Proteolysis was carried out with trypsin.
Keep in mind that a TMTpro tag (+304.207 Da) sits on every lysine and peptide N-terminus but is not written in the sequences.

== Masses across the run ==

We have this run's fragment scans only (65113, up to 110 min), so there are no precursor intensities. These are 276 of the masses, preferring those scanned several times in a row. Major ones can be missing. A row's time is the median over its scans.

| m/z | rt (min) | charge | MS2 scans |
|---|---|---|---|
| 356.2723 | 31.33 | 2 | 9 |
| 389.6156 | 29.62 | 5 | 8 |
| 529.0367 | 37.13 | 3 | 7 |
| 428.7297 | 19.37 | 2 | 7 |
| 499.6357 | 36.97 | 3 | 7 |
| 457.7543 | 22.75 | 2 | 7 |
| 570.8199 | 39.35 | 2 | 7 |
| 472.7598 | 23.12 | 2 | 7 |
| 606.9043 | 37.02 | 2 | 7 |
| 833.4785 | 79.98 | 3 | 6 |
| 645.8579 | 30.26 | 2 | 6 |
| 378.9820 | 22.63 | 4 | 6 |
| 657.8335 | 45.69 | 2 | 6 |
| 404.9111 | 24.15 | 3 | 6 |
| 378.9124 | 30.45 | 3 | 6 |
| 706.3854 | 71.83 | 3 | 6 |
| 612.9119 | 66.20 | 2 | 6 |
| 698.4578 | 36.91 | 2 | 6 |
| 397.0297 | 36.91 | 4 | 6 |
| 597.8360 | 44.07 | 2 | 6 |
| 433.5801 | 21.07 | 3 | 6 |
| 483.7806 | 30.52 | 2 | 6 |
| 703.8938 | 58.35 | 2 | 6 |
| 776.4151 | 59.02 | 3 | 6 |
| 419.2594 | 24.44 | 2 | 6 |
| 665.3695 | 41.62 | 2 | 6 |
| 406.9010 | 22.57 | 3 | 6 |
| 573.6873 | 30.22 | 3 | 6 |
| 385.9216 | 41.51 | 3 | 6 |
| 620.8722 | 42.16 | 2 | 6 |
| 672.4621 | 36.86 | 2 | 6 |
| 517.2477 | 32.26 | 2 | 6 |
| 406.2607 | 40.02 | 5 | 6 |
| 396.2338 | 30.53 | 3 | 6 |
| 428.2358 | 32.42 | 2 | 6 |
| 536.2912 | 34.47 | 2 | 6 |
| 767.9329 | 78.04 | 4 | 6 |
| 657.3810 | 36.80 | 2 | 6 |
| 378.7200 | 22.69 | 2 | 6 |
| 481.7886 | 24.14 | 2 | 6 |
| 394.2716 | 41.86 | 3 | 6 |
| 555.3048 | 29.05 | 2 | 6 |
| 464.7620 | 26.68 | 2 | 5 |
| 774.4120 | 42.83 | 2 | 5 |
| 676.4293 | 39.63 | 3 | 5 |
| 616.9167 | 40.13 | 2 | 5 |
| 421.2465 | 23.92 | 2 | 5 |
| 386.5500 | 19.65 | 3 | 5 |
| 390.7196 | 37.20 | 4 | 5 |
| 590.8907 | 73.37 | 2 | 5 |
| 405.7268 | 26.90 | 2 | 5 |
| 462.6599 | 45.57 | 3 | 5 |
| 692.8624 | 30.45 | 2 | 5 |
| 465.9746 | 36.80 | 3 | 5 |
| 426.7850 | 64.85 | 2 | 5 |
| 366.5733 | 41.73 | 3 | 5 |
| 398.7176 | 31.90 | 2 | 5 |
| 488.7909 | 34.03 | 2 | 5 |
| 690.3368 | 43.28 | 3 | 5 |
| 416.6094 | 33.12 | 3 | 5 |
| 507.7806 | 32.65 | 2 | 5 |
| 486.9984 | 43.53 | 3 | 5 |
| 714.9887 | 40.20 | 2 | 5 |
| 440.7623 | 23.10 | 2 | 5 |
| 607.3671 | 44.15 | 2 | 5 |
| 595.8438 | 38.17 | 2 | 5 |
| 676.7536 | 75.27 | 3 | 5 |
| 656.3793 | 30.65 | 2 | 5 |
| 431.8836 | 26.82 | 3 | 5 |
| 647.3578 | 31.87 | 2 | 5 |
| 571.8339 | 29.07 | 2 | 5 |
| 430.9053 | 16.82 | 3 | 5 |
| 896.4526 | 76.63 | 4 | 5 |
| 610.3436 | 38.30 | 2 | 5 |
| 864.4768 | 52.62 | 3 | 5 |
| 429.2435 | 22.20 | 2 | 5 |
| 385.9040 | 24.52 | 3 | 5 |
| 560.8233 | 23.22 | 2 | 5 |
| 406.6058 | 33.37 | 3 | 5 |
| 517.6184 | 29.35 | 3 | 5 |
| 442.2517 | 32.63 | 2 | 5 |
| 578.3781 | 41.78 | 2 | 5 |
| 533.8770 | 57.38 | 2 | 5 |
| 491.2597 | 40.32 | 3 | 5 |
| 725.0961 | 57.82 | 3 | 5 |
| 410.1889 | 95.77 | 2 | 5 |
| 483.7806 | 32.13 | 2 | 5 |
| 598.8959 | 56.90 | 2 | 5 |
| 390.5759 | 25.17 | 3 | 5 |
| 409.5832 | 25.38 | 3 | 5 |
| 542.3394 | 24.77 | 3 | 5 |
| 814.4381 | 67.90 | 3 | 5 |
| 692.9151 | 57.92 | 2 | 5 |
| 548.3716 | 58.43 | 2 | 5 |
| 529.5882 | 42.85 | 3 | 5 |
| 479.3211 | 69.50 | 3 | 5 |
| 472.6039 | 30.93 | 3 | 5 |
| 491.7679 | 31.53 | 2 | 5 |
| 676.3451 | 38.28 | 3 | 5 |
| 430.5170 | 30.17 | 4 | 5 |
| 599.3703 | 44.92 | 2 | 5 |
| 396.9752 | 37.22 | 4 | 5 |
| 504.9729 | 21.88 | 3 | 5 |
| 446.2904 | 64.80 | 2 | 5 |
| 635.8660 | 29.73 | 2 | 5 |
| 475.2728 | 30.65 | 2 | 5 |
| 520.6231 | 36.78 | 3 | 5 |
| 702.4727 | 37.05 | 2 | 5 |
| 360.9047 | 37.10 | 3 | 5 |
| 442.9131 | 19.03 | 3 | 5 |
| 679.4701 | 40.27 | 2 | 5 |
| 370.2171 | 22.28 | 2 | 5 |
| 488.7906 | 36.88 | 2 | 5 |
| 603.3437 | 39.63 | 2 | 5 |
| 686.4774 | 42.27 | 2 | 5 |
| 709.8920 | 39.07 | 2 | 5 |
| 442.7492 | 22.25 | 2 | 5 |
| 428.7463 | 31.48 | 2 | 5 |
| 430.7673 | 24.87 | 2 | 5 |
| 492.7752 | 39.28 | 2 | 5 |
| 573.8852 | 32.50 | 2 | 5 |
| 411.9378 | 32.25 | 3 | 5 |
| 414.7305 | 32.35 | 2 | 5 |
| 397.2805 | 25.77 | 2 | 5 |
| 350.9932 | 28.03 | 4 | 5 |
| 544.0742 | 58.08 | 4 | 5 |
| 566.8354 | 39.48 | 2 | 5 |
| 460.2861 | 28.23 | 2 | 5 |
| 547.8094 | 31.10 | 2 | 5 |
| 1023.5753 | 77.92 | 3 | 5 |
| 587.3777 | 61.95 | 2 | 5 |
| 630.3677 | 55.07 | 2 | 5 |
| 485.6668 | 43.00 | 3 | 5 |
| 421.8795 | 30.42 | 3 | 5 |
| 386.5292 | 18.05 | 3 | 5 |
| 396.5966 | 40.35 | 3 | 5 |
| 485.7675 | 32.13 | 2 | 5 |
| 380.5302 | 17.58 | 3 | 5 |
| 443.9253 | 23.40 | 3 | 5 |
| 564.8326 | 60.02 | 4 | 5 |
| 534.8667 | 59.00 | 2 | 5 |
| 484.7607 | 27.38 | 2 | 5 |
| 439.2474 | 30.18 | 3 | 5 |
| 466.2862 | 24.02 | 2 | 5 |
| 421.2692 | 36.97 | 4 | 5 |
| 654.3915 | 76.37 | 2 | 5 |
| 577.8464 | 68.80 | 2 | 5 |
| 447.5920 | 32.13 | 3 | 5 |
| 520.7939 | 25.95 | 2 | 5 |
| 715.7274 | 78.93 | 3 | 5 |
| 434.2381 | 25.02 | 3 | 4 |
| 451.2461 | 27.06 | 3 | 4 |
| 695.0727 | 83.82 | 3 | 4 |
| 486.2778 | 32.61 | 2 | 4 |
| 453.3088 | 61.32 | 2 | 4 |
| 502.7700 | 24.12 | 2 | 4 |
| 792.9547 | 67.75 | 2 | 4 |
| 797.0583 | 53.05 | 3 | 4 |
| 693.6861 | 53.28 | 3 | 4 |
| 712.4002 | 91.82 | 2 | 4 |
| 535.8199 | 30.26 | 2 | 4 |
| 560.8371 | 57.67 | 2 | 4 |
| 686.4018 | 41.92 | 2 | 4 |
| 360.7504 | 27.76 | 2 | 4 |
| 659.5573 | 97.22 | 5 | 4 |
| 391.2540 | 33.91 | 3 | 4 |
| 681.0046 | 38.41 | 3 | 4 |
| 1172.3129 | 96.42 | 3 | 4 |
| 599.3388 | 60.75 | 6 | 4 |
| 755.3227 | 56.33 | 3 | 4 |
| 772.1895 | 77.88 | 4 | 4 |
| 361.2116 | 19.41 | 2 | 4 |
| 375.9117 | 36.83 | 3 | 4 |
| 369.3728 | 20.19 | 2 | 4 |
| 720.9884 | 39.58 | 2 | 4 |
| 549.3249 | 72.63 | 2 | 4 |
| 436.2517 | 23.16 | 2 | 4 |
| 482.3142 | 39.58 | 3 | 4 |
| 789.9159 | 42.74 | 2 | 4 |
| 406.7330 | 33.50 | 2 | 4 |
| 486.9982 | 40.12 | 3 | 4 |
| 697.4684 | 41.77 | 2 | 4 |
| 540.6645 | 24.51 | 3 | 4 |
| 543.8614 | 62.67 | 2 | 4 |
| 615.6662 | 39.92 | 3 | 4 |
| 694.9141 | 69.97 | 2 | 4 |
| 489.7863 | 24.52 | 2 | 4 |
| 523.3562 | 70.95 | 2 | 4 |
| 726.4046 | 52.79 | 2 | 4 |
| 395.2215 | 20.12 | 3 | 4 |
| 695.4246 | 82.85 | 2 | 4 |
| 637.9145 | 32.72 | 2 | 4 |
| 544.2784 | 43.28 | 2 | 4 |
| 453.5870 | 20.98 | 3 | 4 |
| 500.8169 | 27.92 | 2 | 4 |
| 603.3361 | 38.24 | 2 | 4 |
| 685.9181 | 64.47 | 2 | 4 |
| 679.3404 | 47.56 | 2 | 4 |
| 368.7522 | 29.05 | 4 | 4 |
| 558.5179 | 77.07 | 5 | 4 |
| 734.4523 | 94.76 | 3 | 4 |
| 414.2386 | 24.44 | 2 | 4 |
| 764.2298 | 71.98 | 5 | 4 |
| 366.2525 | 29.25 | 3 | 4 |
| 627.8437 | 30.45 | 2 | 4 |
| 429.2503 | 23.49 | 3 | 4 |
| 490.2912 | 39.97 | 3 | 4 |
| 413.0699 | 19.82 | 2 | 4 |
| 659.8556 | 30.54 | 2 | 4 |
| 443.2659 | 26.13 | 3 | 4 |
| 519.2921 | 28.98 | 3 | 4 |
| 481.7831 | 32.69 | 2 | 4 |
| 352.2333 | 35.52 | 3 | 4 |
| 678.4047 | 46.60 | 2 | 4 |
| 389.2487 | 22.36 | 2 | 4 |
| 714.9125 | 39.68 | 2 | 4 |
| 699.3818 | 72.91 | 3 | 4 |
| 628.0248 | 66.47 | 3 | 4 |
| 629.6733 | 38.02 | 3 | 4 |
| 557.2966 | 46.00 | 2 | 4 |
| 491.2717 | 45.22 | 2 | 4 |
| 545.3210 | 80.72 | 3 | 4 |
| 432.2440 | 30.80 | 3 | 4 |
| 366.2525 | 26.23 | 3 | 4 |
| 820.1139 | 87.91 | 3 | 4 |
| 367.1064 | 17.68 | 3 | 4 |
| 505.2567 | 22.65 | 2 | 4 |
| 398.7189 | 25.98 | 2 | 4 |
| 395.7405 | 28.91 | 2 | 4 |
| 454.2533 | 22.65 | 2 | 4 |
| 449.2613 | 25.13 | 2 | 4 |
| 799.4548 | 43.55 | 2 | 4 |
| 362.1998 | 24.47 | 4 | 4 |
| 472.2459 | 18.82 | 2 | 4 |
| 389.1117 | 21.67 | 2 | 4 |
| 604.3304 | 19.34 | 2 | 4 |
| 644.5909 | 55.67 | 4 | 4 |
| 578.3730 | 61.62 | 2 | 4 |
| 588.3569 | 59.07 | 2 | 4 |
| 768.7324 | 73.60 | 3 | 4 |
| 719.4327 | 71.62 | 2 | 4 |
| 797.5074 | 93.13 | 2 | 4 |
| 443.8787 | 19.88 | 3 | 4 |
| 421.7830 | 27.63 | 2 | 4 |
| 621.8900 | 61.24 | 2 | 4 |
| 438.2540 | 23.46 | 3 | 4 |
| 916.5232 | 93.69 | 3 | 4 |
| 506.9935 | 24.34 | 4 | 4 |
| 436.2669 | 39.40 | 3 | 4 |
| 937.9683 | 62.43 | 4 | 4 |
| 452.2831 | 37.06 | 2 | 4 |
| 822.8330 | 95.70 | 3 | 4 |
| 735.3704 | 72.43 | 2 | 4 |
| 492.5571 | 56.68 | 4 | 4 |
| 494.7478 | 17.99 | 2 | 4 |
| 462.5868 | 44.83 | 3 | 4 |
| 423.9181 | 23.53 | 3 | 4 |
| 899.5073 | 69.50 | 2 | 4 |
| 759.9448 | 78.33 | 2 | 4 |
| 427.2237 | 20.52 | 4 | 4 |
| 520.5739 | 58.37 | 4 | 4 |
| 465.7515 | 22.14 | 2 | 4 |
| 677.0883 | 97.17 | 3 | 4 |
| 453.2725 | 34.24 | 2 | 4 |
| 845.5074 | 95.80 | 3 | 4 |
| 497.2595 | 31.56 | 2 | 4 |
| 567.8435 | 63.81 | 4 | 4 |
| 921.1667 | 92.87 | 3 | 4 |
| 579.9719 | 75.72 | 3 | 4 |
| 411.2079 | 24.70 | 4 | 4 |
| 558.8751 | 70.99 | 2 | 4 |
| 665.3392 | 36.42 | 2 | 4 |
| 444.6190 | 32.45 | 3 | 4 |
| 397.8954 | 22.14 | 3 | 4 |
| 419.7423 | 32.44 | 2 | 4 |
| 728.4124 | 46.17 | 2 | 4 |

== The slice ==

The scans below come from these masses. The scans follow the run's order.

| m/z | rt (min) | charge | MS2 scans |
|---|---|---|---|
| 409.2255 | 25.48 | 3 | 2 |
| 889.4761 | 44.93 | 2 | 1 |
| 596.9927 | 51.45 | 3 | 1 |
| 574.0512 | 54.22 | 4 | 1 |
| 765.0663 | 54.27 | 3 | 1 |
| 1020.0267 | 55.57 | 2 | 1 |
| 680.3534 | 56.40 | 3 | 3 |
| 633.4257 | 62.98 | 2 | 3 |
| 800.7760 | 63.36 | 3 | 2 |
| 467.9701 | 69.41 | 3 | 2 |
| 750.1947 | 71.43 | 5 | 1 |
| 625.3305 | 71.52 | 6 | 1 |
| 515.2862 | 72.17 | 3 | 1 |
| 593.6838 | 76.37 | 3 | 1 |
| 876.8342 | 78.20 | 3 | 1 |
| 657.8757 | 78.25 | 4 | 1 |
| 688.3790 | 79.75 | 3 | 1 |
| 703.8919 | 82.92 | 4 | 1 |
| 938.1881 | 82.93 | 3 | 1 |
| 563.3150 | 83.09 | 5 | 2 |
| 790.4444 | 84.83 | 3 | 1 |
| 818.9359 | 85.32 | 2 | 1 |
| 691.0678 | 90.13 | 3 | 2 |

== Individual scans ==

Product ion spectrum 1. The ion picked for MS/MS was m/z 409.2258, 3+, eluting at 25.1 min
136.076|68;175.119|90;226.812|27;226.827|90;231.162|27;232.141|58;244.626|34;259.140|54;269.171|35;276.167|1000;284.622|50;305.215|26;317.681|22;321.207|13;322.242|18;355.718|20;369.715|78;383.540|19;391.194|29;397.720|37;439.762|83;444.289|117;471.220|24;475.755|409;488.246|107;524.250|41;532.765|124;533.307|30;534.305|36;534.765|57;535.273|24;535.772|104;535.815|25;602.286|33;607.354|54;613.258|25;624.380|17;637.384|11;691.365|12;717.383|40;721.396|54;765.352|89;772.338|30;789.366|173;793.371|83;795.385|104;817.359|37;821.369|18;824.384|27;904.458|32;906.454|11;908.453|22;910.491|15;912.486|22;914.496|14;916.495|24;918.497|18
Suggested sequence: RYNPDTR
Certainty: confident, 99%
Matched peaks: {"276.167": "y2", "475.755": "b5 2+", "488.246": "y4", "175.119": "y1", "765.352": "y6", "369.715": "b3 2+", "136.076": "immonium Y", "259.140": "y2-NH3", "607.354": "b2-NH3", "721.396": "b3-NH3", "244.626": "y4 2+", "602.286": "y5", "391.194": "y3", "231.162": "b1 2+", "305.215": "cleaved tag", "471.220": "y4-NH3", "624.380": "b2"}

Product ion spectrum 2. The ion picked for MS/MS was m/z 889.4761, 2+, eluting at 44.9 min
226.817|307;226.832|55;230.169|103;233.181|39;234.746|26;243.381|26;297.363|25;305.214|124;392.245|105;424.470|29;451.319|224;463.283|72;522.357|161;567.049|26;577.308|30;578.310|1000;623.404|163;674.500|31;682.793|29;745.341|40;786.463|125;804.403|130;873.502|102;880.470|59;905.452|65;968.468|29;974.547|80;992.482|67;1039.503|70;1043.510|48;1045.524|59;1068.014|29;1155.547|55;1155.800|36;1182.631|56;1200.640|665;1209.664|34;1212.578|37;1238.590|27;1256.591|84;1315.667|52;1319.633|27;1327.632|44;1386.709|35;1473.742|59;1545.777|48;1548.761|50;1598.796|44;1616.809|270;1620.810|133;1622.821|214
Suggested sequence: SADPETSYTAK
Certainty: confident, 99%
Matched peaks: {"578.310": "b3", "1200.640": "y8", "451.319": "y1", "623.404": "y3", "522.357": "y2", "804.403": "b5", "786.463": "y4", "305.214": "cleaved tag", "392.245": "b1", "873.502": "y5", "1256.591": "b9", "974.547": "y6", "463.283": "b2", "992.482": "b7", "905.452": "b6", "880.470": "prec-H2O 2+", "1182.631": "y8-H2O", "1155.547": "b8", "1315.667": "y9", "1327.632": "b10", "1386.709": "y10", "1238.590": "b9-H2O"}

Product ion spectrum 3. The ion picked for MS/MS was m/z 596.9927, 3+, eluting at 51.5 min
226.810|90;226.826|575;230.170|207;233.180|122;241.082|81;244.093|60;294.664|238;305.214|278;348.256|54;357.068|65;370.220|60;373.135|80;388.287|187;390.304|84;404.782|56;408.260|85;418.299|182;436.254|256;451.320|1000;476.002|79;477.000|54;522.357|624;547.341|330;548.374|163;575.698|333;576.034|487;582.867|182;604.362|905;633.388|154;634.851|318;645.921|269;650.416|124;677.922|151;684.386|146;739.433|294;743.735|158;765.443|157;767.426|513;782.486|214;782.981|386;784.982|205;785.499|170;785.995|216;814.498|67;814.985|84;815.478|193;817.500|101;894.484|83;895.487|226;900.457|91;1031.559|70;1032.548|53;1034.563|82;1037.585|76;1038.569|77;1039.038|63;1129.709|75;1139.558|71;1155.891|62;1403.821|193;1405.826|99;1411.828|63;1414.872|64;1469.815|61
Suggested sequence: LEGYQEDQAK
Certainty: confident, 99%
Matched peaks: {"451.320": "y1", "604.362": "b3", "522.357": "y2", "767.426": "b4", "547.341": "b2", "739.433": "a4", "305.214": "cleaved tag", "895.487": "b5", "418.299": "b1", "765.443": "y4", "633.388": "y3-NH3", "650.416": "y3", "390.304": "a1", "894.484": "y5", "373.135": "int QED", "1139.558": "b7"}

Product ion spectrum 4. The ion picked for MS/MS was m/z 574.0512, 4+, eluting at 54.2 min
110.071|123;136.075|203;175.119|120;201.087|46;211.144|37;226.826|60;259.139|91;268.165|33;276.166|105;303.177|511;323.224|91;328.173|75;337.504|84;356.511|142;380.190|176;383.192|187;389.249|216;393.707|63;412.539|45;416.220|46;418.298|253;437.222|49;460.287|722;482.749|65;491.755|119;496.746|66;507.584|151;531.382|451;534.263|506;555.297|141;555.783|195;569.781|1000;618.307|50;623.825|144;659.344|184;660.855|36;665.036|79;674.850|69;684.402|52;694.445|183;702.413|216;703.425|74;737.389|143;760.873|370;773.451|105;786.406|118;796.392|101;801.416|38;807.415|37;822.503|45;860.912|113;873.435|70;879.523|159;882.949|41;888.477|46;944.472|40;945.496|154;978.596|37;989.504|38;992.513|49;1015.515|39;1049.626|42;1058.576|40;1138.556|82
Suggested sequence: AGTHDSHGAPLGDAEIALTR
Certainty: confident, 99%
Matched peaks: {"569.781": "b9 2+", "460.287": "y4", "534.263": "b8 2+", "760.873": "b13 2+", "389.249": "y3", "702.413": "y6", "383.192": "int PLGD", "380.190": "b9 3+", "945.496": "y9", "507.584": "b13 3+", "356.511": "b8 3+", "110.071": "immonium H", "175.119": "y1", "786.406": "b5", "860.912": "b15 2+", "276.166": "y2", "773.451": "y7", "796.392": "b14 2+", "259.139": "y2-NH3", "337.504": "b7 3+", "1138.556": "b9", "873.435": "b6", "674.850": "b11 2+", "496.746": "b7-H2O 2+", "393.707": "b5 2+", "684.402": "y6-H2O", "618.307": "b10 2+", "437.222": "b6 2+", "201.087": "int AE", "888.477": "y8", "412.539": "b10 3+", "1058.576": "y10", "211.144": "int PL", "268.165": "int PLG"}

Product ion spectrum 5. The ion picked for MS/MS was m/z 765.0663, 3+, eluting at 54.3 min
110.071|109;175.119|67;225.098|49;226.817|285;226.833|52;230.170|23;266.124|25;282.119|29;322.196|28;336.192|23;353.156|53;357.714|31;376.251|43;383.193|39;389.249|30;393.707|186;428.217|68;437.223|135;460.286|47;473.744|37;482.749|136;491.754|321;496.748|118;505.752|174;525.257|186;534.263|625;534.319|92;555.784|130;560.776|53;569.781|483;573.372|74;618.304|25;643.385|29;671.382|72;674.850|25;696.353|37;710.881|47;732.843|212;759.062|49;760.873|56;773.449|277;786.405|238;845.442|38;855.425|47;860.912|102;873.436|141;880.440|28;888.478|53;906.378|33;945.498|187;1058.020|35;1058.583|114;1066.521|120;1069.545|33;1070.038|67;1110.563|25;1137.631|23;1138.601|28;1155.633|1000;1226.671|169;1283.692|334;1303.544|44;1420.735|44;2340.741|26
The same neutral mass as scan 4, in a different charge state and at about the same time. Shared peaks include that scan's b15 2+, y1, y3, y4, y7, y8, y9 and y10.
Suggested sequence: AGTHDSHGAPLGDAEIALTR
Certainty: confident, 99%
Matched peaks: {"1155.633": "y11", "534.263": "b8 2+", "569.781": "b9 2+", "1283.692": "y13", "773.449": "y7", "786.405": "b5", "945.498": "y9", "525.257": "b8-H2O 2+", "393.707": "b5 2+", "505.752": "b7 2+", "1226.671": "y12", "873.436": "b6", "437.223": "b6 2+", "496.748": "b7-H2O 2+", "1058.583": "y10", "110.071": "immonium H", "860.912": "b15 2+", "534.319": "b3", "573.372": "y5", "671.382": "b4", "428.217": "b6-H2O 2+", "175.119": "y1", "760.873": "b13 2+", "353.156": "int SHGA", "560.776": "b9-H2O 2+", "888.478": "y8", "225.098": "int SH", "759.062": "prec-H2O 3+", "460.286": "y4", "710.881": "y14 2+", "855.425": "b6-H2O", "376.251": "b1", "383.193": "int PLGD", "845.442": "a6", "389.249": "y3", "282.119": "int SHG", "643.385": "a4", "1138.601": "y11-NH3", "880.440": "y17 2+", "618.304": "b10 2+", "266.124": "int HGA", "674.850": "b11 2+", "1137.631": "y11-H2O", "336.192": "b4 2+"}

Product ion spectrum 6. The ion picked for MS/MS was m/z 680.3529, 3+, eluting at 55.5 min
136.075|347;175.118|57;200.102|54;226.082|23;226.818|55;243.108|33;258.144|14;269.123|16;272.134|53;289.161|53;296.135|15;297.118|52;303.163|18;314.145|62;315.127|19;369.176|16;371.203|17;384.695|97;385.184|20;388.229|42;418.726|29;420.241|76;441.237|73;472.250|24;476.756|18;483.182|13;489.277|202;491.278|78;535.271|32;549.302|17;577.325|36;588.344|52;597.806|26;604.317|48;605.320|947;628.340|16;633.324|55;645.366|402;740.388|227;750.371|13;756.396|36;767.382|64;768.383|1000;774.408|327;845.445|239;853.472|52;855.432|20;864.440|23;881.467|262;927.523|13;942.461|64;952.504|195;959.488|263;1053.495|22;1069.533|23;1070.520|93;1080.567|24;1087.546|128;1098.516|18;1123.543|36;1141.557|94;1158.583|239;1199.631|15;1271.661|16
Suggested sequence: DANYIAQNAEGVTVNR
Certainty: confident, 99%
Matched peaks: {"768.383": "b4", "605.320": "b3", "645.366": "y6", "136.075": "immonium Y", "774.408": "y7", "959.488": "y9", "881.467": "b5", "1158.583": "y11", "845.445": "y8", "740.388": "a4", "489.277": "y4", "952.504": "b6", "1087.546": "y10", "1141.557": "y11-NH3", "1070.520": "y10-NH3", "491.278": "b2", "420.241": "b1", "942.461": "y9-NH3", "314.145": "int AQN", "175.118": "y1", "200.102": "int AQ", "272.134": "y2-NH3", "289.161": "y2", "588.344": "y5", "297.118": "int NAE-H2O", "853.472": "a5", "388.229": "y3", "577.325": "a3", "756.396": "y7-H2O", "243.108": "int QN", "535.271": "y10-H2O 2+", "472.250": "y4-NH3", "1080.567": "b7", "1069.533": "y10-H2O", "864.440": "b5-NH3", "385.184": "int AQNA", "315.127": "int NAE", "371.203": "y3-NH3", "628.340": "y6-NH3", "1271.661": "y12", "258.144": "int GVT", "750.371": "b4-H2O"}

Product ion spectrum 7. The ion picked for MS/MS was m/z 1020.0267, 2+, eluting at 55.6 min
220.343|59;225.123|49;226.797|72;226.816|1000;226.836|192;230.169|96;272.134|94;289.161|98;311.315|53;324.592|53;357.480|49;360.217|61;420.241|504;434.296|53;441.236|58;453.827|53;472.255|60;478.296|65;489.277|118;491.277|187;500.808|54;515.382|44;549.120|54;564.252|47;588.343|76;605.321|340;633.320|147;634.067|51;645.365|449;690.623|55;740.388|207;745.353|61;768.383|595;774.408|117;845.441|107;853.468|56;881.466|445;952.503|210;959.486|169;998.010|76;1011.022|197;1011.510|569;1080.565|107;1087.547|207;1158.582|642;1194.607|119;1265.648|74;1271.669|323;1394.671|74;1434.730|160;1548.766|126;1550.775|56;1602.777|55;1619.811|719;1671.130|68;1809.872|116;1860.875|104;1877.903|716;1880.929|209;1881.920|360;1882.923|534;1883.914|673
The same neutral mass as scan 6, at another charge and at about the same time. The peaks in common include that scan's y5, y6, y7, y8, y9, y10, y11 and y12.
Suggested sequence: DANYIAQNAEGVTVNR
Certainty: confident, 99%
Matched peaks: {"1619.811": "y15", "1158.582": "y11", "768.383": "b4", "1011.510": "prec-NH3 2+", "420.241": "b1", "645.365": "y6", "881.466": "b5", "605.321": "b3", "1271.669": "y12", "952.503": "b6", "740.388": "a4", "1087.547": "y10", "1011.022": "prec-H2O 2+", "491.277": "b2", "959.486": "y9", "1434.730": "y13", "1548.766": "y14", "1194.607": "b8", "489.277": "y4", "774.408": "y7", "845.441": "y8", "1080.565": "b7", "289.161": "y2", "272.134": "y2-NH3", "588.343": "y5", "1394.671": "b10", "1265.648": "b9", "472.255": "y4-NH3", "853.468": "a5", "1550.775": "b12", "1602.777": "y15-NH3"}

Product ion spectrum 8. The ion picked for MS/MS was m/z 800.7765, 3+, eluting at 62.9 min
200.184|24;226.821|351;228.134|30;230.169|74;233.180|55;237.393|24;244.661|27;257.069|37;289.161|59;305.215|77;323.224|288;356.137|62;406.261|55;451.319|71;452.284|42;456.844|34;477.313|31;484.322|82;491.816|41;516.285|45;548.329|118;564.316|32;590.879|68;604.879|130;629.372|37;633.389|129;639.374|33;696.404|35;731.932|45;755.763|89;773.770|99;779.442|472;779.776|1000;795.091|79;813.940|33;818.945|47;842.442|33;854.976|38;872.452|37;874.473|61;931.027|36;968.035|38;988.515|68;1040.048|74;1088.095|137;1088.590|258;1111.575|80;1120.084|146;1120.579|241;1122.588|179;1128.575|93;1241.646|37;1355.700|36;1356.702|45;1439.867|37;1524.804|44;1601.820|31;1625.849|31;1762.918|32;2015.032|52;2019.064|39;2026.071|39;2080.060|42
Suggested sequence: unassigned

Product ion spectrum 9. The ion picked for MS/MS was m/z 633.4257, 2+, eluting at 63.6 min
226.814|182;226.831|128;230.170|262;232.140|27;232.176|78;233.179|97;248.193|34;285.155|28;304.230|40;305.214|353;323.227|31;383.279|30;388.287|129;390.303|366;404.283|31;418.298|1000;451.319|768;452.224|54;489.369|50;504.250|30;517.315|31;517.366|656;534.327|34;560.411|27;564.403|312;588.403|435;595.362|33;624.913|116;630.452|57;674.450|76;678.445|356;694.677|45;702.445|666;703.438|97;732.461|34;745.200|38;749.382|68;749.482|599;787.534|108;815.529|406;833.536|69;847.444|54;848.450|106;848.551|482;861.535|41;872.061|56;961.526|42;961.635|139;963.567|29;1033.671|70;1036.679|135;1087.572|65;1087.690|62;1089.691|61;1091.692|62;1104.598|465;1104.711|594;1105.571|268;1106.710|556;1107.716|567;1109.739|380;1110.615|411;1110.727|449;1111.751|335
Suggested sequence: IVAGGLK
Certainty: leaning, 65%
Matched peaks: {"418.298": "b1", "451.319": "y1", "702.445": "b5", "517.366": "b2", "749.482": "y5", "848.551": "y6", "588.403": "b3", "815.529": "b6", "390.303": "a1", "678.445": "y4", "305.214": "cleaved tag", "564.403": "y2", "624.913": "prec-NH3 2+", "787.534": "a6", "674.450": "a5", "489.369": "a2", "732.461": "y5-NH3", "285.155": "int VAGG", "560.411": "a3"}

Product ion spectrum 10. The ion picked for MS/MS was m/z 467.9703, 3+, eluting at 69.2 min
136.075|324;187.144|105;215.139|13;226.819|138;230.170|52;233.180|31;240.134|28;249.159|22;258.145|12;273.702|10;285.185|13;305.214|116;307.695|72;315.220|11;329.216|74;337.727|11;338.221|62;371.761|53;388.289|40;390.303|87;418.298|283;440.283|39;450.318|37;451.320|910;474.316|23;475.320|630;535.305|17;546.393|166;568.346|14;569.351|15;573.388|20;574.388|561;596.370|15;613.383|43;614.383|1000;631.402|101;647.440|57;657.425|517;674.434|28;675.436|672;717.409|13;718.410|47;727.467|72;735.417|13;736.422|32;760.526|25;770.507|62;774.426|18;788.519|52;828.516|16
Suggested sequence: IGVTIYK
Certainty: confident, 99%
Matched peaks: {"614.383": "y2", "451.320": "y1", "675.436": "b4", "475.320": "b2", "574.388": "b3", "657.425": "b4-H2O", "136.075": "immonium Y", "418.298": "b1", "546.393": "a3", "305.214": "cleaved tag", "187.144": "int TI-CO", "390.303": "a1", "727.467": "y3", "307.695": "y2 2+", "770.507": "b5-H2O", "647.440": "a4", "788.519": "b5", "240.134": "int GVT-H2O", "760.526": "a5", "828.516": "y4", "596.370": "y2-H2O", "215.139": "int TI", "258.145": "int GVT"}

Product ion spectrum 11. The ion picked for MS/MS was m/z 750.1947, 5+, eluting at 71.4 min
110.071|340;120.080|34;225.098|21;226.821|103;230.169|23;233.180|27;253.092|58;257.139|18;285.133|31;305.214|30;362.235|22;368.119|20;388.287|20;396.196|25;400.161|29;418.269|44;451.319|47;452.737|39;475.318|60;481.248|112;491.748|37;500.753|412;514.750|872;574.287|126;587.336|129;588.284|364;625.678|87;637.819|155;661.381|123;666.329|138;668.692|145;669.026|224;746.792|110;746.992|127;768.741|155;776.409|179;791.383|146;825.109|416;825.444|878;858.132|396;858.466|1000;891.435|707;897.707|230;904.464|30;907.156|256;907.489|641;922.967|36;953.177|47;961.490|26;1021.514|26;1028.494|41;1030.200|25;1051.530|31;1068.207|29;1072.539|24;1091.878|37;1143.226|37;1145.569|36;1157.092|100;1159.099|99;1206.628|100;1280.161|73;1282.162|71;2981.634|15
Suggested sequence: GLADDDHFVGLAIDEDRQPELTAERVEK
Certainty: confident, 99%
Matched peaks: {"858.466": "y20 3+ isotope", "825.444": "y19 3+ isotope", "514.750": "b7 2+", "891.435": "b6", "907.489": "y21 3+ isotope", "825.109": "y19 3+", "858.132": "y20 3+", "588.284": "b8 2+", "110.071": "immonium H", "907.156": "y21 3+", "669.026": "y14 3+ isotope", "776.409": "b5", "637.819": "b9 2+", "668.692": "y14 3+", "666.329": "b10 2+", "587.336": "y12 3+", "746.992": "prec-NH3 5+ isotope", "661.381": "b4", "746.792": "prec-NH3 5+", "625.678": "y13 3+", "475.318": "b2", "253.092": "int DH", "451.319": "y1", "418.269": "y4 2+", "1028.494": "b7", "120.080": "immonium F", "1051.530": "y15-NH3 2+", "285.133": "int HF", "305.214": "cleaved tag", "400.161": "int DHF", "1072.539": "b17 2+", "362.235": "b1", "225.098": "int DH-CO", "368.119": "int DDH", "257.139": "int HF-CO"}

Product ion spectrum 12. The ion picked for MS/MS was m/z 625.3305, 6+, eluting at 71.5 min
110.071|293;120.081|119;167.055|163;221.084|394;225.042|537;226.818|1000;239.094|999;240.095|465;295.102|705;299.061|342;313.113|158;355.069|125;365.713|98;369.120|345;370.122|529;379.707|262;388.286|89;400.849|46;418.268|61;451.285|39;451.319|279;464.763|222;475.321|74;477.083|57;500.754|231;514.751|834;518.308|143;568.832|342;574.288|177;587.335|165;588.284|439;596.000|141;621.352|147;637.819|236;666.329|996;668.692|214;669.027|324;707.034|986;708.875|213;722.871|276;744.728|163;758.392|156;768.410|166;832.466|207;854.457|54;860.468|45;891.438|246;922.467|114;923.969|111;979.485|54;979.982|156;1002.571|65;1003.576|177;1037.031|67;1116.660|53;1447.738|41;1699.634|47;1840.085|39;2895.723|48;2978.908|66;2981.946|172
The same neutral mass as scan 11, in a different charge state and at about the same time. The peaks in common include that scan's b7 2+, b8 2+, b9 2+, b10 2+, y1, y4 2+, y12 3+ and y14 3+.
Suggested sequence: GLADDDHFVGLAIDEDRQPELTAERVEK
Certainty: confident, 99%
Matched peaks: {"666.329": "b10 2+", "707.034": "y15 3+", "514.751": "b7 2+", "588.284": "b8 2+", "568.832": "y7 2+", "669.027": "y14 3+ isotope", "110.071": "immonium H", "451.319": "y1", "722.871": "b11 2+", "891.438": "b6", "637.819": "b9 2+", "668.692": "y14 3+", "768.410": "y17 3+", "587.335": "y12 3+", "744.728": "y16 3+", "758.392": "b12 2+", "518.308": "y6 2+", "120.081": "immonium F", "475.321": "b2", "418.268": "y4 2+"}

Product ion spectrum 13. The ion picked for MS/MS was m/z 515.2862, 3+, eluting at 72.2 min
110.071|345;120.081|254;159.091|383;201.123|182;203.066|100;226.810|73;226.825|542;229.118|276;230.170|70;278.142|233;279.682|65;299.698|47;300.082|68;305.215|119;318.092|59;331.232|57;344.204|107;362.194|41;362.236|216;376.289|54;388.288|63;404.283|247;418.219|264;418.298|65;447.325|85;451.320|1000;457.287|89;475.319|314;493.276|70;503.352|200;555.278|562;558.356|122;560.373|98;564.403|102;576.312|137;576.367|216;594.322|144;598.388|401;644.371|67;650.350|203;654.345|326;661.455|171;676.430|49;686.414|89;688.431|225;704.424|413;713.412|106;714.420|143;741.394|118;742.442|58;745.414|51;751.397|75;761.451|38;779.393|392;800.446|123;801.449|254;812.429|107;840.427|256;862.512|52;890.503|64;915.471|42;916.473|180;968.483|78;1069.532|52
Suggested sequence: GITQWVHGWR
Certainty: confident, 99%
Matched peaks: {"555.278": "y4", "704.424": "b4", "159.091": "immonium W", "110.071": "immonium H", "654.345": "y5", "475.319": "b2", "418.219": "y3", "840.427": "y6", "278.142": "y4 2+", "576.367": "b3", "362.236": "b1", "558.356": "b3-H2O", "305.215": "cleaved tag", "686.414": "b4-H2O", "447.325": "a2", "968.483": "y7", "890.503": "b5", "862.512": "a5", "1069.532": "y8", "676.430": "a4"}
Looks chimeric with: GMTFAAPIK, charge 3, m/z 515.31; its peaks: y1 451.320, b2 493.276, y2 564.403, b3 594.322, y3 661.455, b4 741.394, b5 812.429

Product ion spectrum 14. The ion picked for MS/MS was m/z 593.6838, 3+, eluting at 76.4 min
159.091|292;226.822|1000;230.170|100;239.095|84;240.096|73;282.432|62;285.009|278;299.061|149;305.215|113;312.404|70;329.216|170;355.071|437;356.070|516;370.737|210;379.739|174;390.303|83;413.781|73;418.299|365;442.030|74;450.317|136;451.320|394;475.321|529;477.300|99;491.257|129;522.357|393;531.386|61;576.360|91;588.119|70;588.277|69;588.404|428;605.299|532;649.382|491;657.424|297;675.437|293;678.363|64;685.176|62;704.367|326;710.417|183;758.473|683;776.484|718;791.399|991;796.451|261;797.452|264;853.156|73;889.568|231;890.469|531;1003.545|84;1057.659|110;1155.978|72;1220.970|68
Suggested sequence: IGLSTLVSVNTTNR
Certainty: confident, 99%
Matched peaks: {"791.399": "y7", "776.484": "b5", "758.473": "b5-H2O", "605.299": "y5", "890.469": "y8", "475.321": "b2", "588.404": "b3", "418.299": "b1", "704.367": "y6", "657.424": "b4-H2O", "675.437": "b4", "889.568": "b6", "491.257": "y4", "305.215": "cleaved tag", "1057.659": "b8-H2O", "1003.545": "y9", "390.303": "a1", "588.277": "y5-NH3"}

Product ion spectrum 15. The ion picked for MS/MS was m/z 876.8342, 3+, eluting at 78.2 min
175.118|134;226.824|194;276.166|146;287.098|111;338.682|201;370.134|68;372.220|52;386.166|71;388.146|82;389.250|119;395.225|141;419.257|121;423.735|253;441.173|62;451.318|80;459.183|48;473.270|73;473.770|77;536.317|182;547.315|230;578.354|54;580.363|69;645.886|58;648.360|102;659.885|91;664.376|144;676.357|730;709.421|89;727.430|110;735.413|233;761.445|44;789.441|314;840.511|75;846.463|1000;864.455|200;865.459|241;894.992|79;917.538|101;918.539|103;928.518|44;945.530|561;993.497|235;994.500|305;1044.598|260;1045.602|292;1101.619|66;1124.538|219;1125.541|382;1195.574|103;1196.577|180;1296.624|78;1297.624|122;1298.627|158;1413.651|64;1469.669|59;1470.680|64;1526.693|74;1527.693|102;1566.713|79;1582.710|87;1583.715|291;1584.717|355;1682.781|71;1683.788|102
Suggested sequence: KMISSYVGENALFEK
Certainty: fairly confident, 90%
Matched peaks: {"727.430": "y3", "659.885": "b6 2+", "709.421": "b7 2+", "451.318": "y1", "894.992": "b11 2+", "840.511": "y4", "580.363": "y2", "578.354": "b5 2+"}
Looks chimeric with: NQEIGVVGGGDTAMEEAQFLTR, charge 3, m/z 876.11; its peaks: y1 175.118, y2 276.166, y3 389.250, y4 536.317, b2 547.315, y5 664.376, b3 676.357, y6 735.413, b4 789.441, b5 846.463, y7 864.455, b6 945.530, y8 993.497, b7 1044.598, b8 1101.619, y9 1124.538, y10 1195.574, y11 1296.624, y15 1582.710

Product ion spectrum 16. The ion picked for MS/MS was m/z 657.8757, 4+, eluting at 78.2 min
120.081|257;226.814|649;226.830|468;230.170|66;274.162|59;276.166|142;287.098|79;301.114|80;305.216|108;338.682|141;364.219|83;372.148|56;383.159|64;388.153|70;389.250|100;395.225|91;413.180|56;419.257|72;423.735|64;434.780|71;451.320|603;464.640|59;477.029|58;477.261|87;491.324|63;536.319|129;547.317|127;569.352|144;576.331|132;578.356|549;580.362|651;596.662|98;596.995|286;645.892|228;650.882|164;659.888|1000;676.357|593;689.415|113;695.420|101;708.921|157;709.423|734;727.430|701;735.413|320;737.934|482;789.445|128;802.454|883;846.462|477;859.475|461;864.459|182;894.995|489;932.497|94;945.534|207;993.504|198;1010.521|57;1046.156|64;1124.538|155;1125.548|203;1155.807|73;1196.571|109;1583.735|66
Same neutral mass as scan 15, at another charge and at about the same time. Recurring here: that scan's b5 2+, b6 2+, b7 2+, b11 2+, y1, y2 and y3.
Suggested sequence: KMISSYVGENALFEK
Certainty: confident, 99%
Matched peaks: {"659.888": "b6 2+", "802.454": "b9 2+", "709.423": "b7 2+", "727.430": "y3", "580.362": "y2", "451.320": "y1", "578.356": "b5 2+", "894.995": "b11 2+", "737.934": "b8 2+", "859.475": "b10 2+", "120.081": "immonium F", "650.882": "b6-H2O 2+", "569.352": "b5-H2O 2+", "305.216": "cleaved tag", "364.219": "y3 2+", "301.114": "int GEN", "434.780": "b2 2+", "491.324": "b3 2+", "372.148": "int GENA"}

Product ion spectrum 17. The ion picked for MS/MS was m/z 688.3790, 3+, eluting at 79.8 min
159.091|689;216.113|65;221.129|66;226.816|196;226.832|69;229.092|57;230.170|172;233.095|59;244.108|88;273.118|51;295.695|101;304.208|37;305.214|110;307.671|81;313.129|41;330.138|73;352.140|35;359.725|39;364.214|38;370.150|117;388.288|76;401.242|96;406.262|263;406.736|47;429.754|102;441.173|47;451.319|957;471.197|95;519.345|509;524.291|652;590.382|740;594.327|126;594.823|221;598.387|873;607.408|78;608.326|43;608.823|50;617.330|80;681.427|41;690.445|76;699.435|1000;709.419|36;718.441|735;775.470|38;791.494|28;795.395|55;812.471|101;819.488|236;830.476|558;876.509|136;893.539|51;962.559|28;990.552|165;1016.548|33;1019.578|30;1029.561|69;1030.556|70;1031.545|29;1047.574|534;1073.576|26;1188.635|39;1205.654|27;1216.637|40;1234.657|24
Suggested sequence: TLAQTGNGWMTFK
Certainty: confident, 99%
Matched peaks: {"699.435": "y3", "451.319": "y1", "598.387": "y2", "590.382": "b3", "718.441": "b4", "159.091": "immonium W", "830.476": "y4", "1047.574": "b8", "519.345": "b2", "406.262": "b1", "819.488": "b5", "990.552": "b7", "876.509": "b6", "305.214": "cleaved tag", "812.471": "y4-H2O", "244.108": "int GW", "690.445": "a4", "330.138": "int TGNG", "1030.556": "b8-NH3", "1029.561": "b8-H2O", "216.113": "int GW-CO", "233.095": "int MT", "229.092": "int GNG", "273.118": "int TGN", "406.736": "y4-H2O 2+", "681.427": "y3-H2O", "1216.637": "b9-NH3", "1016.548": "y5", "1019.578": "a8", "962.559": "a7", "791.494": "a5", "1073.576": "y6"}

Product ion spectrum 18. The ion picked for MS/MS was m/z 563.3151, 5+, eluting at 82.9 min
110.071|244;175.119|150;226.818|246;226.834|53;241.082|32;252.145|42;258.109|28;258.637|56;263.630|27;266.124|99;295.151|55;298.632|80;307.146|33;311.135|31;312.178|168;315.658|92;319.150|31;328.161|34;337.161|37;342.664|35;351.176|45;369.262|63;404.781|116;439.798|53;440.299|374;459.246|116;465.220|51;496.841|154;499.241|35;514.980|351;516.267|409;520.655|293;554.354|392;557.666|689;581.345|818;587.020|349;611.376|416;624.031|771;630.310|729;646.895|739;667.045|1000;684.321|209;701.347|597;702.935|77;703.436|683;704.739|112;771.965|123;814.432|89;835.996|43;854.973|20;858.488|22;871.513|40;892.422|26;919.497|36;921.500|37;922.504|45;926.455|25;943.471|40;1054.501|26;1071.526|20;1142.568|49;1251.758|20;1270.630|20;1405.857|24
Suggested sequence: KAAIDNAIHQAQELANGFHR
Certainty: confident, 99%
Matched peaks: {"667.045": "b13 3+", "581.345": "b11 3+", "624.031": "b12 3+", "646.895": "b7 2+", "630.310": "y5", "557.666": "b10 3+", "703.436": "b8 2+", "701.347": "y6", "611.376": "b6 2+", "516.267": "y4", "554.354": "b5 2+", "440.299": "b3 2+", "514.980": "b9 3+", "110.071": "immonium H", "684.321": "y6-NH3", "312.178": "y2", "496.841": "b4 2+", "175.119": "y1", "771.965": "b9 2+", "459.246": "y3", "404.781": "b2 2+", "704.739": "b14 3+", "266.124": "int HQ", "315.658": "y5 2+", "814.432": "y7", "369.262": "b1 2+", "258.637": "y4 2+", "295.151": "y2-NH3", "465.220": "int HQAQ", "1142.568": "y10", "351.176": "y6 2+", "835.996": "b10 2+", "871.513": "b11 2+", "943.471": "y8", "337.161": "int HQA", "342.664": "y6-NH3 2+", "499.241": "y4-NH3", "328.161": "int QAQ", "307.146": "y5-NH3 2+", "258.109": "int QE", "1054.501": "y9-NH3", "926.455": "y8-NH3", "1405.857": "b8", "1071.526": "y9", "1270.630": "y11"}

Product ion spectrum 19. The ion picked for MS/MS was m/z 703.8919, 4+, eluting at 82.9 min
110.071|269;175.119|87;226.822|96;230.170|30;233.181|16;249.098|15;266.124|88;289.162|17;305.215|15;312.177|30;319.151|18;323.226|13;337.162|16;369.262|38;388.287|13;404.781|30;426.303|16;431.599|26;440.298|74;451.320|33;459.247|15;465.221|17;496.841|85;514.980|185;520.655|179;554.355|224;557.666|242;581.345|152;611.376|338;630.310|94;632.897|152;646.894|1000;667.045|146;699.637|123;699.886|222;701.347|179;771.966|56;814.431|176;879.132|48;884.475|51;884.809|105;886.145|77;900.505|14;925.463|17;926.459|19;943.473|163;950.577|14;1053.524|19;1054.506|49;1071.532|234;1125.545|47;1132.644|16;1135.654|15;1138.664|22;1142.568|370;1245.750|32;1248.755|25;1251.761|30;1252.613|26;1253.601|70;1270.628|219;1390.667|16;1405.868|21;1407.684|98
Same neutral mass as scan 18, in a different charge state and at about the same time. The peaks in common include scan 18's y3, y5, y6, y7, y8, y9, y10 and y11.
Suggested sequence: KAAIDNAIHQAQELANGFHR
Certainty: confident, 99%
Matched peaks: {"646.894": "b7 2+", "1142.568": "y10", "611.376": "b6 2+", "110.071": "immonium H", "557.666": "b10 3+", "1071.532": "y9", "554.355": "b5 2+", "699.886": "prec-NH3 4+ isotope", "1270.628": "y11", "514.980": "b9 3+", "701.347": "y6", "814.431": "y7", "943.473": "y8", "581.345": "b11 3+", "667.045": "b13 3+", "699.637": "prec-NH3 4+", "1407.684": "y12", "630.310": "y5", "266.124": "int HQ", "175.119": "y1", "496.841": "b4 2+", "440.298": "b3 2+", "1253.601": "y11-NH3", "771.966": "b9 2+", "1054.506": "y9-NH3", "1125.545": "y10-NH3", "369.262": "b1 2+", "404.781": "b2 2+", "312.177": "y2", "1252.613": "y11-H2O", "1405.868": "b8", "1053.524": "y9-H2O", "926.459": "y8-H2O isotope", "925.463": "y8-H2O", "465.221": "int HQAQ", "1390.667": "y12-NH3", "337.162": "int HQA", "305.215": "cleaved tag", "459.247": "y3"}

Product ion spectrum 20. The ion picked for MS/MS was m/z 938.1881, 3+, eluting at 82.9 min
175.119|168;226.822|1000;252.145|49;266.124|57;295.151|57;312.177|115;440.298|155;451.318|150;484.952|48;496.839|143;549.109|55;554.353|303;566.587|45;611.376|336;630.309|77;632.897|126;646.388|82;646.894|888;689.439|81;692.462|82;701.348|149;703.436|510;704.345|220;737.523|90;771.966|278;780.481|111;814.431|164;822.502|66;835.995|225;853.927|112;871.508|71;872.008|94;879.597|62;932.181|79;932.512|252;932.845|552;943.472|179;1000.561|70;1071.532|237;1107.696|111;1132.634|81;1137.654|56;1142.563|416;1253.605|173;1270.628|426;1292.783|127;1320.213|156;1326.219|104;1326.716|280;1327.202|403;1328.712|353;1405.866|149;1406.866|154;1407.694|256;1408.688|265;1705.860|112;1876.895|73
Same neutral mass as scan 18, at another charge and at about the same time. The peaks in common include scan 18's y2, y5, y6, y7, y8, y9, y10 and y11.
Suggested sequence: KAAIDNAIHQAQELANGFHR
Certainty: confident, 99%
Matched peaks: {"646.894": "b7 2+", "932.845": "prec-NH3 3+ isotope", "703.436": "b8 2+", "1270.628": "y11", "1142.563": "y10", "611.376": "b6 2+", "554.353": "b5 2+", "771.966": "b9 2+", "1408.688": "y12 isotope", "1407.694": "y12", "932.512": "prec-NH3 3+", "1071.532": "y9", "835.995": "b10 2+", "704.345": "y12 2+", "943.472": "y8", "1253.605": "y11-NH3", "175.119": "y1", "814.431": "y7", "440.298": "b3 2+", "1406.866": "b8 isotope", "1405.866": "b8", "701.348": "y6", "496.839": "b4 2+", "1292.783": "b7", "312.177": "y2", "1705.860": "y15", "1107.696": "b5", "872.008": "b11 2+ isotope", "737.523": "b1", "932.181": "prec-H2O 3+", "630.309": "y5", "871.508": "b11 2+", "879.597": "b3", "266.124": "int HQ", "295.151": "y2-NH3"}

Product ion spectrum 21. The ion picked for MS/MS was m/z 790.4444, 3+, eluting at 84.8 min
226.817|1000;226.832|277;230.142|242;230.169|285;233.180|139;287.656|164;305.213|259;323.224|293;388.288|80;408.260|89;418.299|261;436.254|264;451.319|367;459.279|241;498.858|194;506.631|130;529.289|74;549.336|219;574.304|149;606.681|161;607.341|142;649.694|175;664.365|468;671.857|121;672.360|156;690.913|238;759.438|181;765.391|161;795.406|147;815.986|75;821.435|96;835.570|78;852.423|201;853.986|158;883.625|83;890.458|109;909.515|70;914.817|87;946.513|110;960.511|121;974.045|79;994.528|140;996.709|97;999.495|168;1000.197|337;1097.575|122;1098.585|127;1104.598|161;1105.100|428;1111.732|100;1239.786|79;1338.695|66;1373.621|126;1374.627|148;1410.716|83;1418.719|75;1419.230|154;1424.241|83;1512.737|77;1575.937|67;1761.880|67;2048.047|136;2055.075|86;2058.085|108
Suggested sequence: MLDMGFMQDIKK
Certainty: confident, 99%
Matched peaks: {"664.365": "b3", "451.319": "y1", "436.254": "b1", "305.213": "cleaved tag", "549.336": "b2", "852.423": "b5", "498.858": "y3 2+", "999.495": "b6", "1374.627": "b9 isotope", "795.406": "b4", "1373.621": "b9", "1111.732": "y4", "996.709": "y3", "408.260": "a1", "883.625": "y2", "1239.786": "y5"}

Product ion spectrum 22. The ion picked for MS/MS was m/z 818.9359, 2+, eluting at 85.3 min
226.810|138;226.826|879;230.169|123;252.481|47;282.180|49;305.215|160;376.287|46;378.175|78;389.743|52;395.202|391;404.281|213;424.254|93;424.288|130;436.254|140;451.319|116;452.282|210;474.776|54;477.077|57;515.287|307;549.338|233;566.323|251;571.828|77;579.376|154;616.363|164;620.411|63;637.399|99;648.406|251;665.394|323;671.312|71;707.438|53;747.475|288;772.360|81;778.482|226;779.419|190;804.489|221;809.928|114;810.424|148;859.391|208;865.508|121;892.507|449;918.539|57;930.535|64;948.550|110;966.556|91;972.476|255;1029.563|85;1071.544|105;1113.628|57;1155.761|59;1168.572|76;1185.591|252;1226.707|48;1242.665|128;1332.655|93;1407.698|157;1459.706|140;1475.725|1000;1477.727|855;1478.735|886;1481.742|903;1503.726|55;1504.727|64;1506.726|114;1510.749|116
Suggested sequence: FNVLSTFEYGR
Certainty: confident, 99%
Matched peaks: {"395.202": "y3", "665.394": "b3", "972.476": "y8", "1185.591": "y10", "566.323": "b2", "778.482": "b4", "452.282": "b1", "859.391": "y7", "305.215": "cleaved tag", "810.424": "prec-NH3 2+", "424.288": "a1", "1242.665": "b8", "865.508": "b5", "809.928": "prec-H2O 2+", "948.550": "b6-H2O", "1071.544": "y9", "637.399": "a3", "966.556": "b6", "772.360": "y6", "378.175": "y3-NH3", "671.312": "y5", "1113.628": "b7"}
Looks chimeric with: VPDYIHLPLALNPQGAK, charge 3, m/z 818.82; its peaks: y1 451.319, y3 579.376, b3 616.363, y4 707.438, b4 779.419, y5 804.489, b5 892.507, b6 1029.563

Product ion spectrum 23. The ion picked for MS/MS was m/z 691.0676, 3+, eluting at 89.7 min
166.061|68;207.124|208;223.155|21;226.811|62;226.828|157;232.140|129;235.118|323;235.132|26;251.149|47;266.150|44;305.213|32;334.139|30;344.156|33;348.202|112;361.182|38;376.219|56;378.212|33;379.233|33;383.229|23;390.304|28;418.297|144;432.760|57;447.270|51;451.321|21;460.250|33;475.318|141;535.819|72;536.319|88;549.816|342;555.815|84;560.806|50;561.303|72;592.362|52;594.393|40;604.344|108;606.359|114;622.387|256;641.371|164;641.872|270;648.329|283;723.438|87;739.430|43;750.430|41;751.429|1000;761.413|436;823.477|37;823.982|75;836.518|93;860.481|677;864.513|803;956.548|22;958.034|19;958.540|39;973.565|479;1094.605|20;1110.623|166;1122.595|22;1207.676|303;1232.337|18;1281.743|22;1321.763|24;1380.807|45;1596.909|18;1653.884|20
Suggested sequence: IGFEIPHLVISTVEGR
Certainty: confident, 99%
Matched peaks: {"751.429": "b4", "864.513": "b5", "860.481": "y8", "973.565": "y9", "761.413": "y7", "549.816": "b7 2+", "235.118": "int PH", "1207.676": "y11", "648.329": "y6", "622.387": "b3", "207.124": "int PH-CO", "1110.623": "y10", "418.297": "b1", "475.318": "b2", "232.140": "y2", "606.359": "b8 2+", "348.202": "int IPH", "604.344": "y11 2+", "836.518": "a5", "723.438": "a4", "555.815": "y10 2+", "561.303": "y5", "447.270": "int PHLV", "251.149": "int HL", "594.393": "a3", "361.182": "y3", "344.156": "y3-NH3", "460.250": "y4", "305.213": "cleaved tag", "334.139": "int GFE", "390.304": "a1", "223.155": "int HL-CO", "1653.884": "y15"}

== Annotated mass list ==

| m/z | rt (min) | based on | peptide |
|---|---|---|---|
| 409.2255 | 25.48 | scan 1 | RYNPDTR |
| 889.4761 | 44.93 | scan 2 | SADPETSYTAK |
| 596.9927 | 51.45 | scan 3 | LEGYQEDQAK |
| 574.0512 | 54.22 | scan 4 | AGTHDSHGAPLGDAEIALTR |
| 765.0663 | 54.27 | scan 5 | AGTHDSHGAPLGDAEIALTR |
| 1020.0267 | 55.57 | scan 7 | DANYIAQNAEGVTVNR |
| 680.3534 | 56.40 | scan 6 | DANYIAQNAEGVTVNR |
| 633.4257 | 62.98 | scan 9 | IVAGGLK (uncertain) |
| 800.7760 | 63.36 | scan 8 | no label |
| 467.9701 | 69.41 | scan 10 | IGVTIYK |
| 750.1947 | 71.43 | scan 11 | GLADDDHFVGLAIDEDRQPELTAERVEK |
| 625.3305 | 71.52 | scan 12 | GLADDDHFVGLAIDEDRQPELTAERVEK |
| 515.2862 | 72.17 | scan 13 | GITQWVHGWR |
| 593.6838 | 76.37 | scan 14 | IGLSTLVSVNTTNR |
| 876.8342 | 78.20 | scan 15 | KMISSYVGENALFEK |
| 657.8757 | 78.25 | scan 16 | KMISSYVGENALFEK |
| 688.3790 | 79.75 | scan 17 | TLAQTGNGWMTFK |
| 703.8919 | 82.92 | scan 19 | KAAIDNAIHQAQELANGFHR |
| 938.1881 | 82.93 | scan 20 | KAAIDNAIHQAQELANGFHR |
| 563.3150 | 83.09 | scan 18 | KAAIDNAIHQAQELANGFHR |
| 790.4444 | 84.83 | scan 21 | MLDMGFMQDIKK |
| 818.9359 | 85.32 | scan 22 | FNVLSTFEYGR |
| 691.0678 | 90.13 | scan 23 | IGFEIPHLVISTVEGR |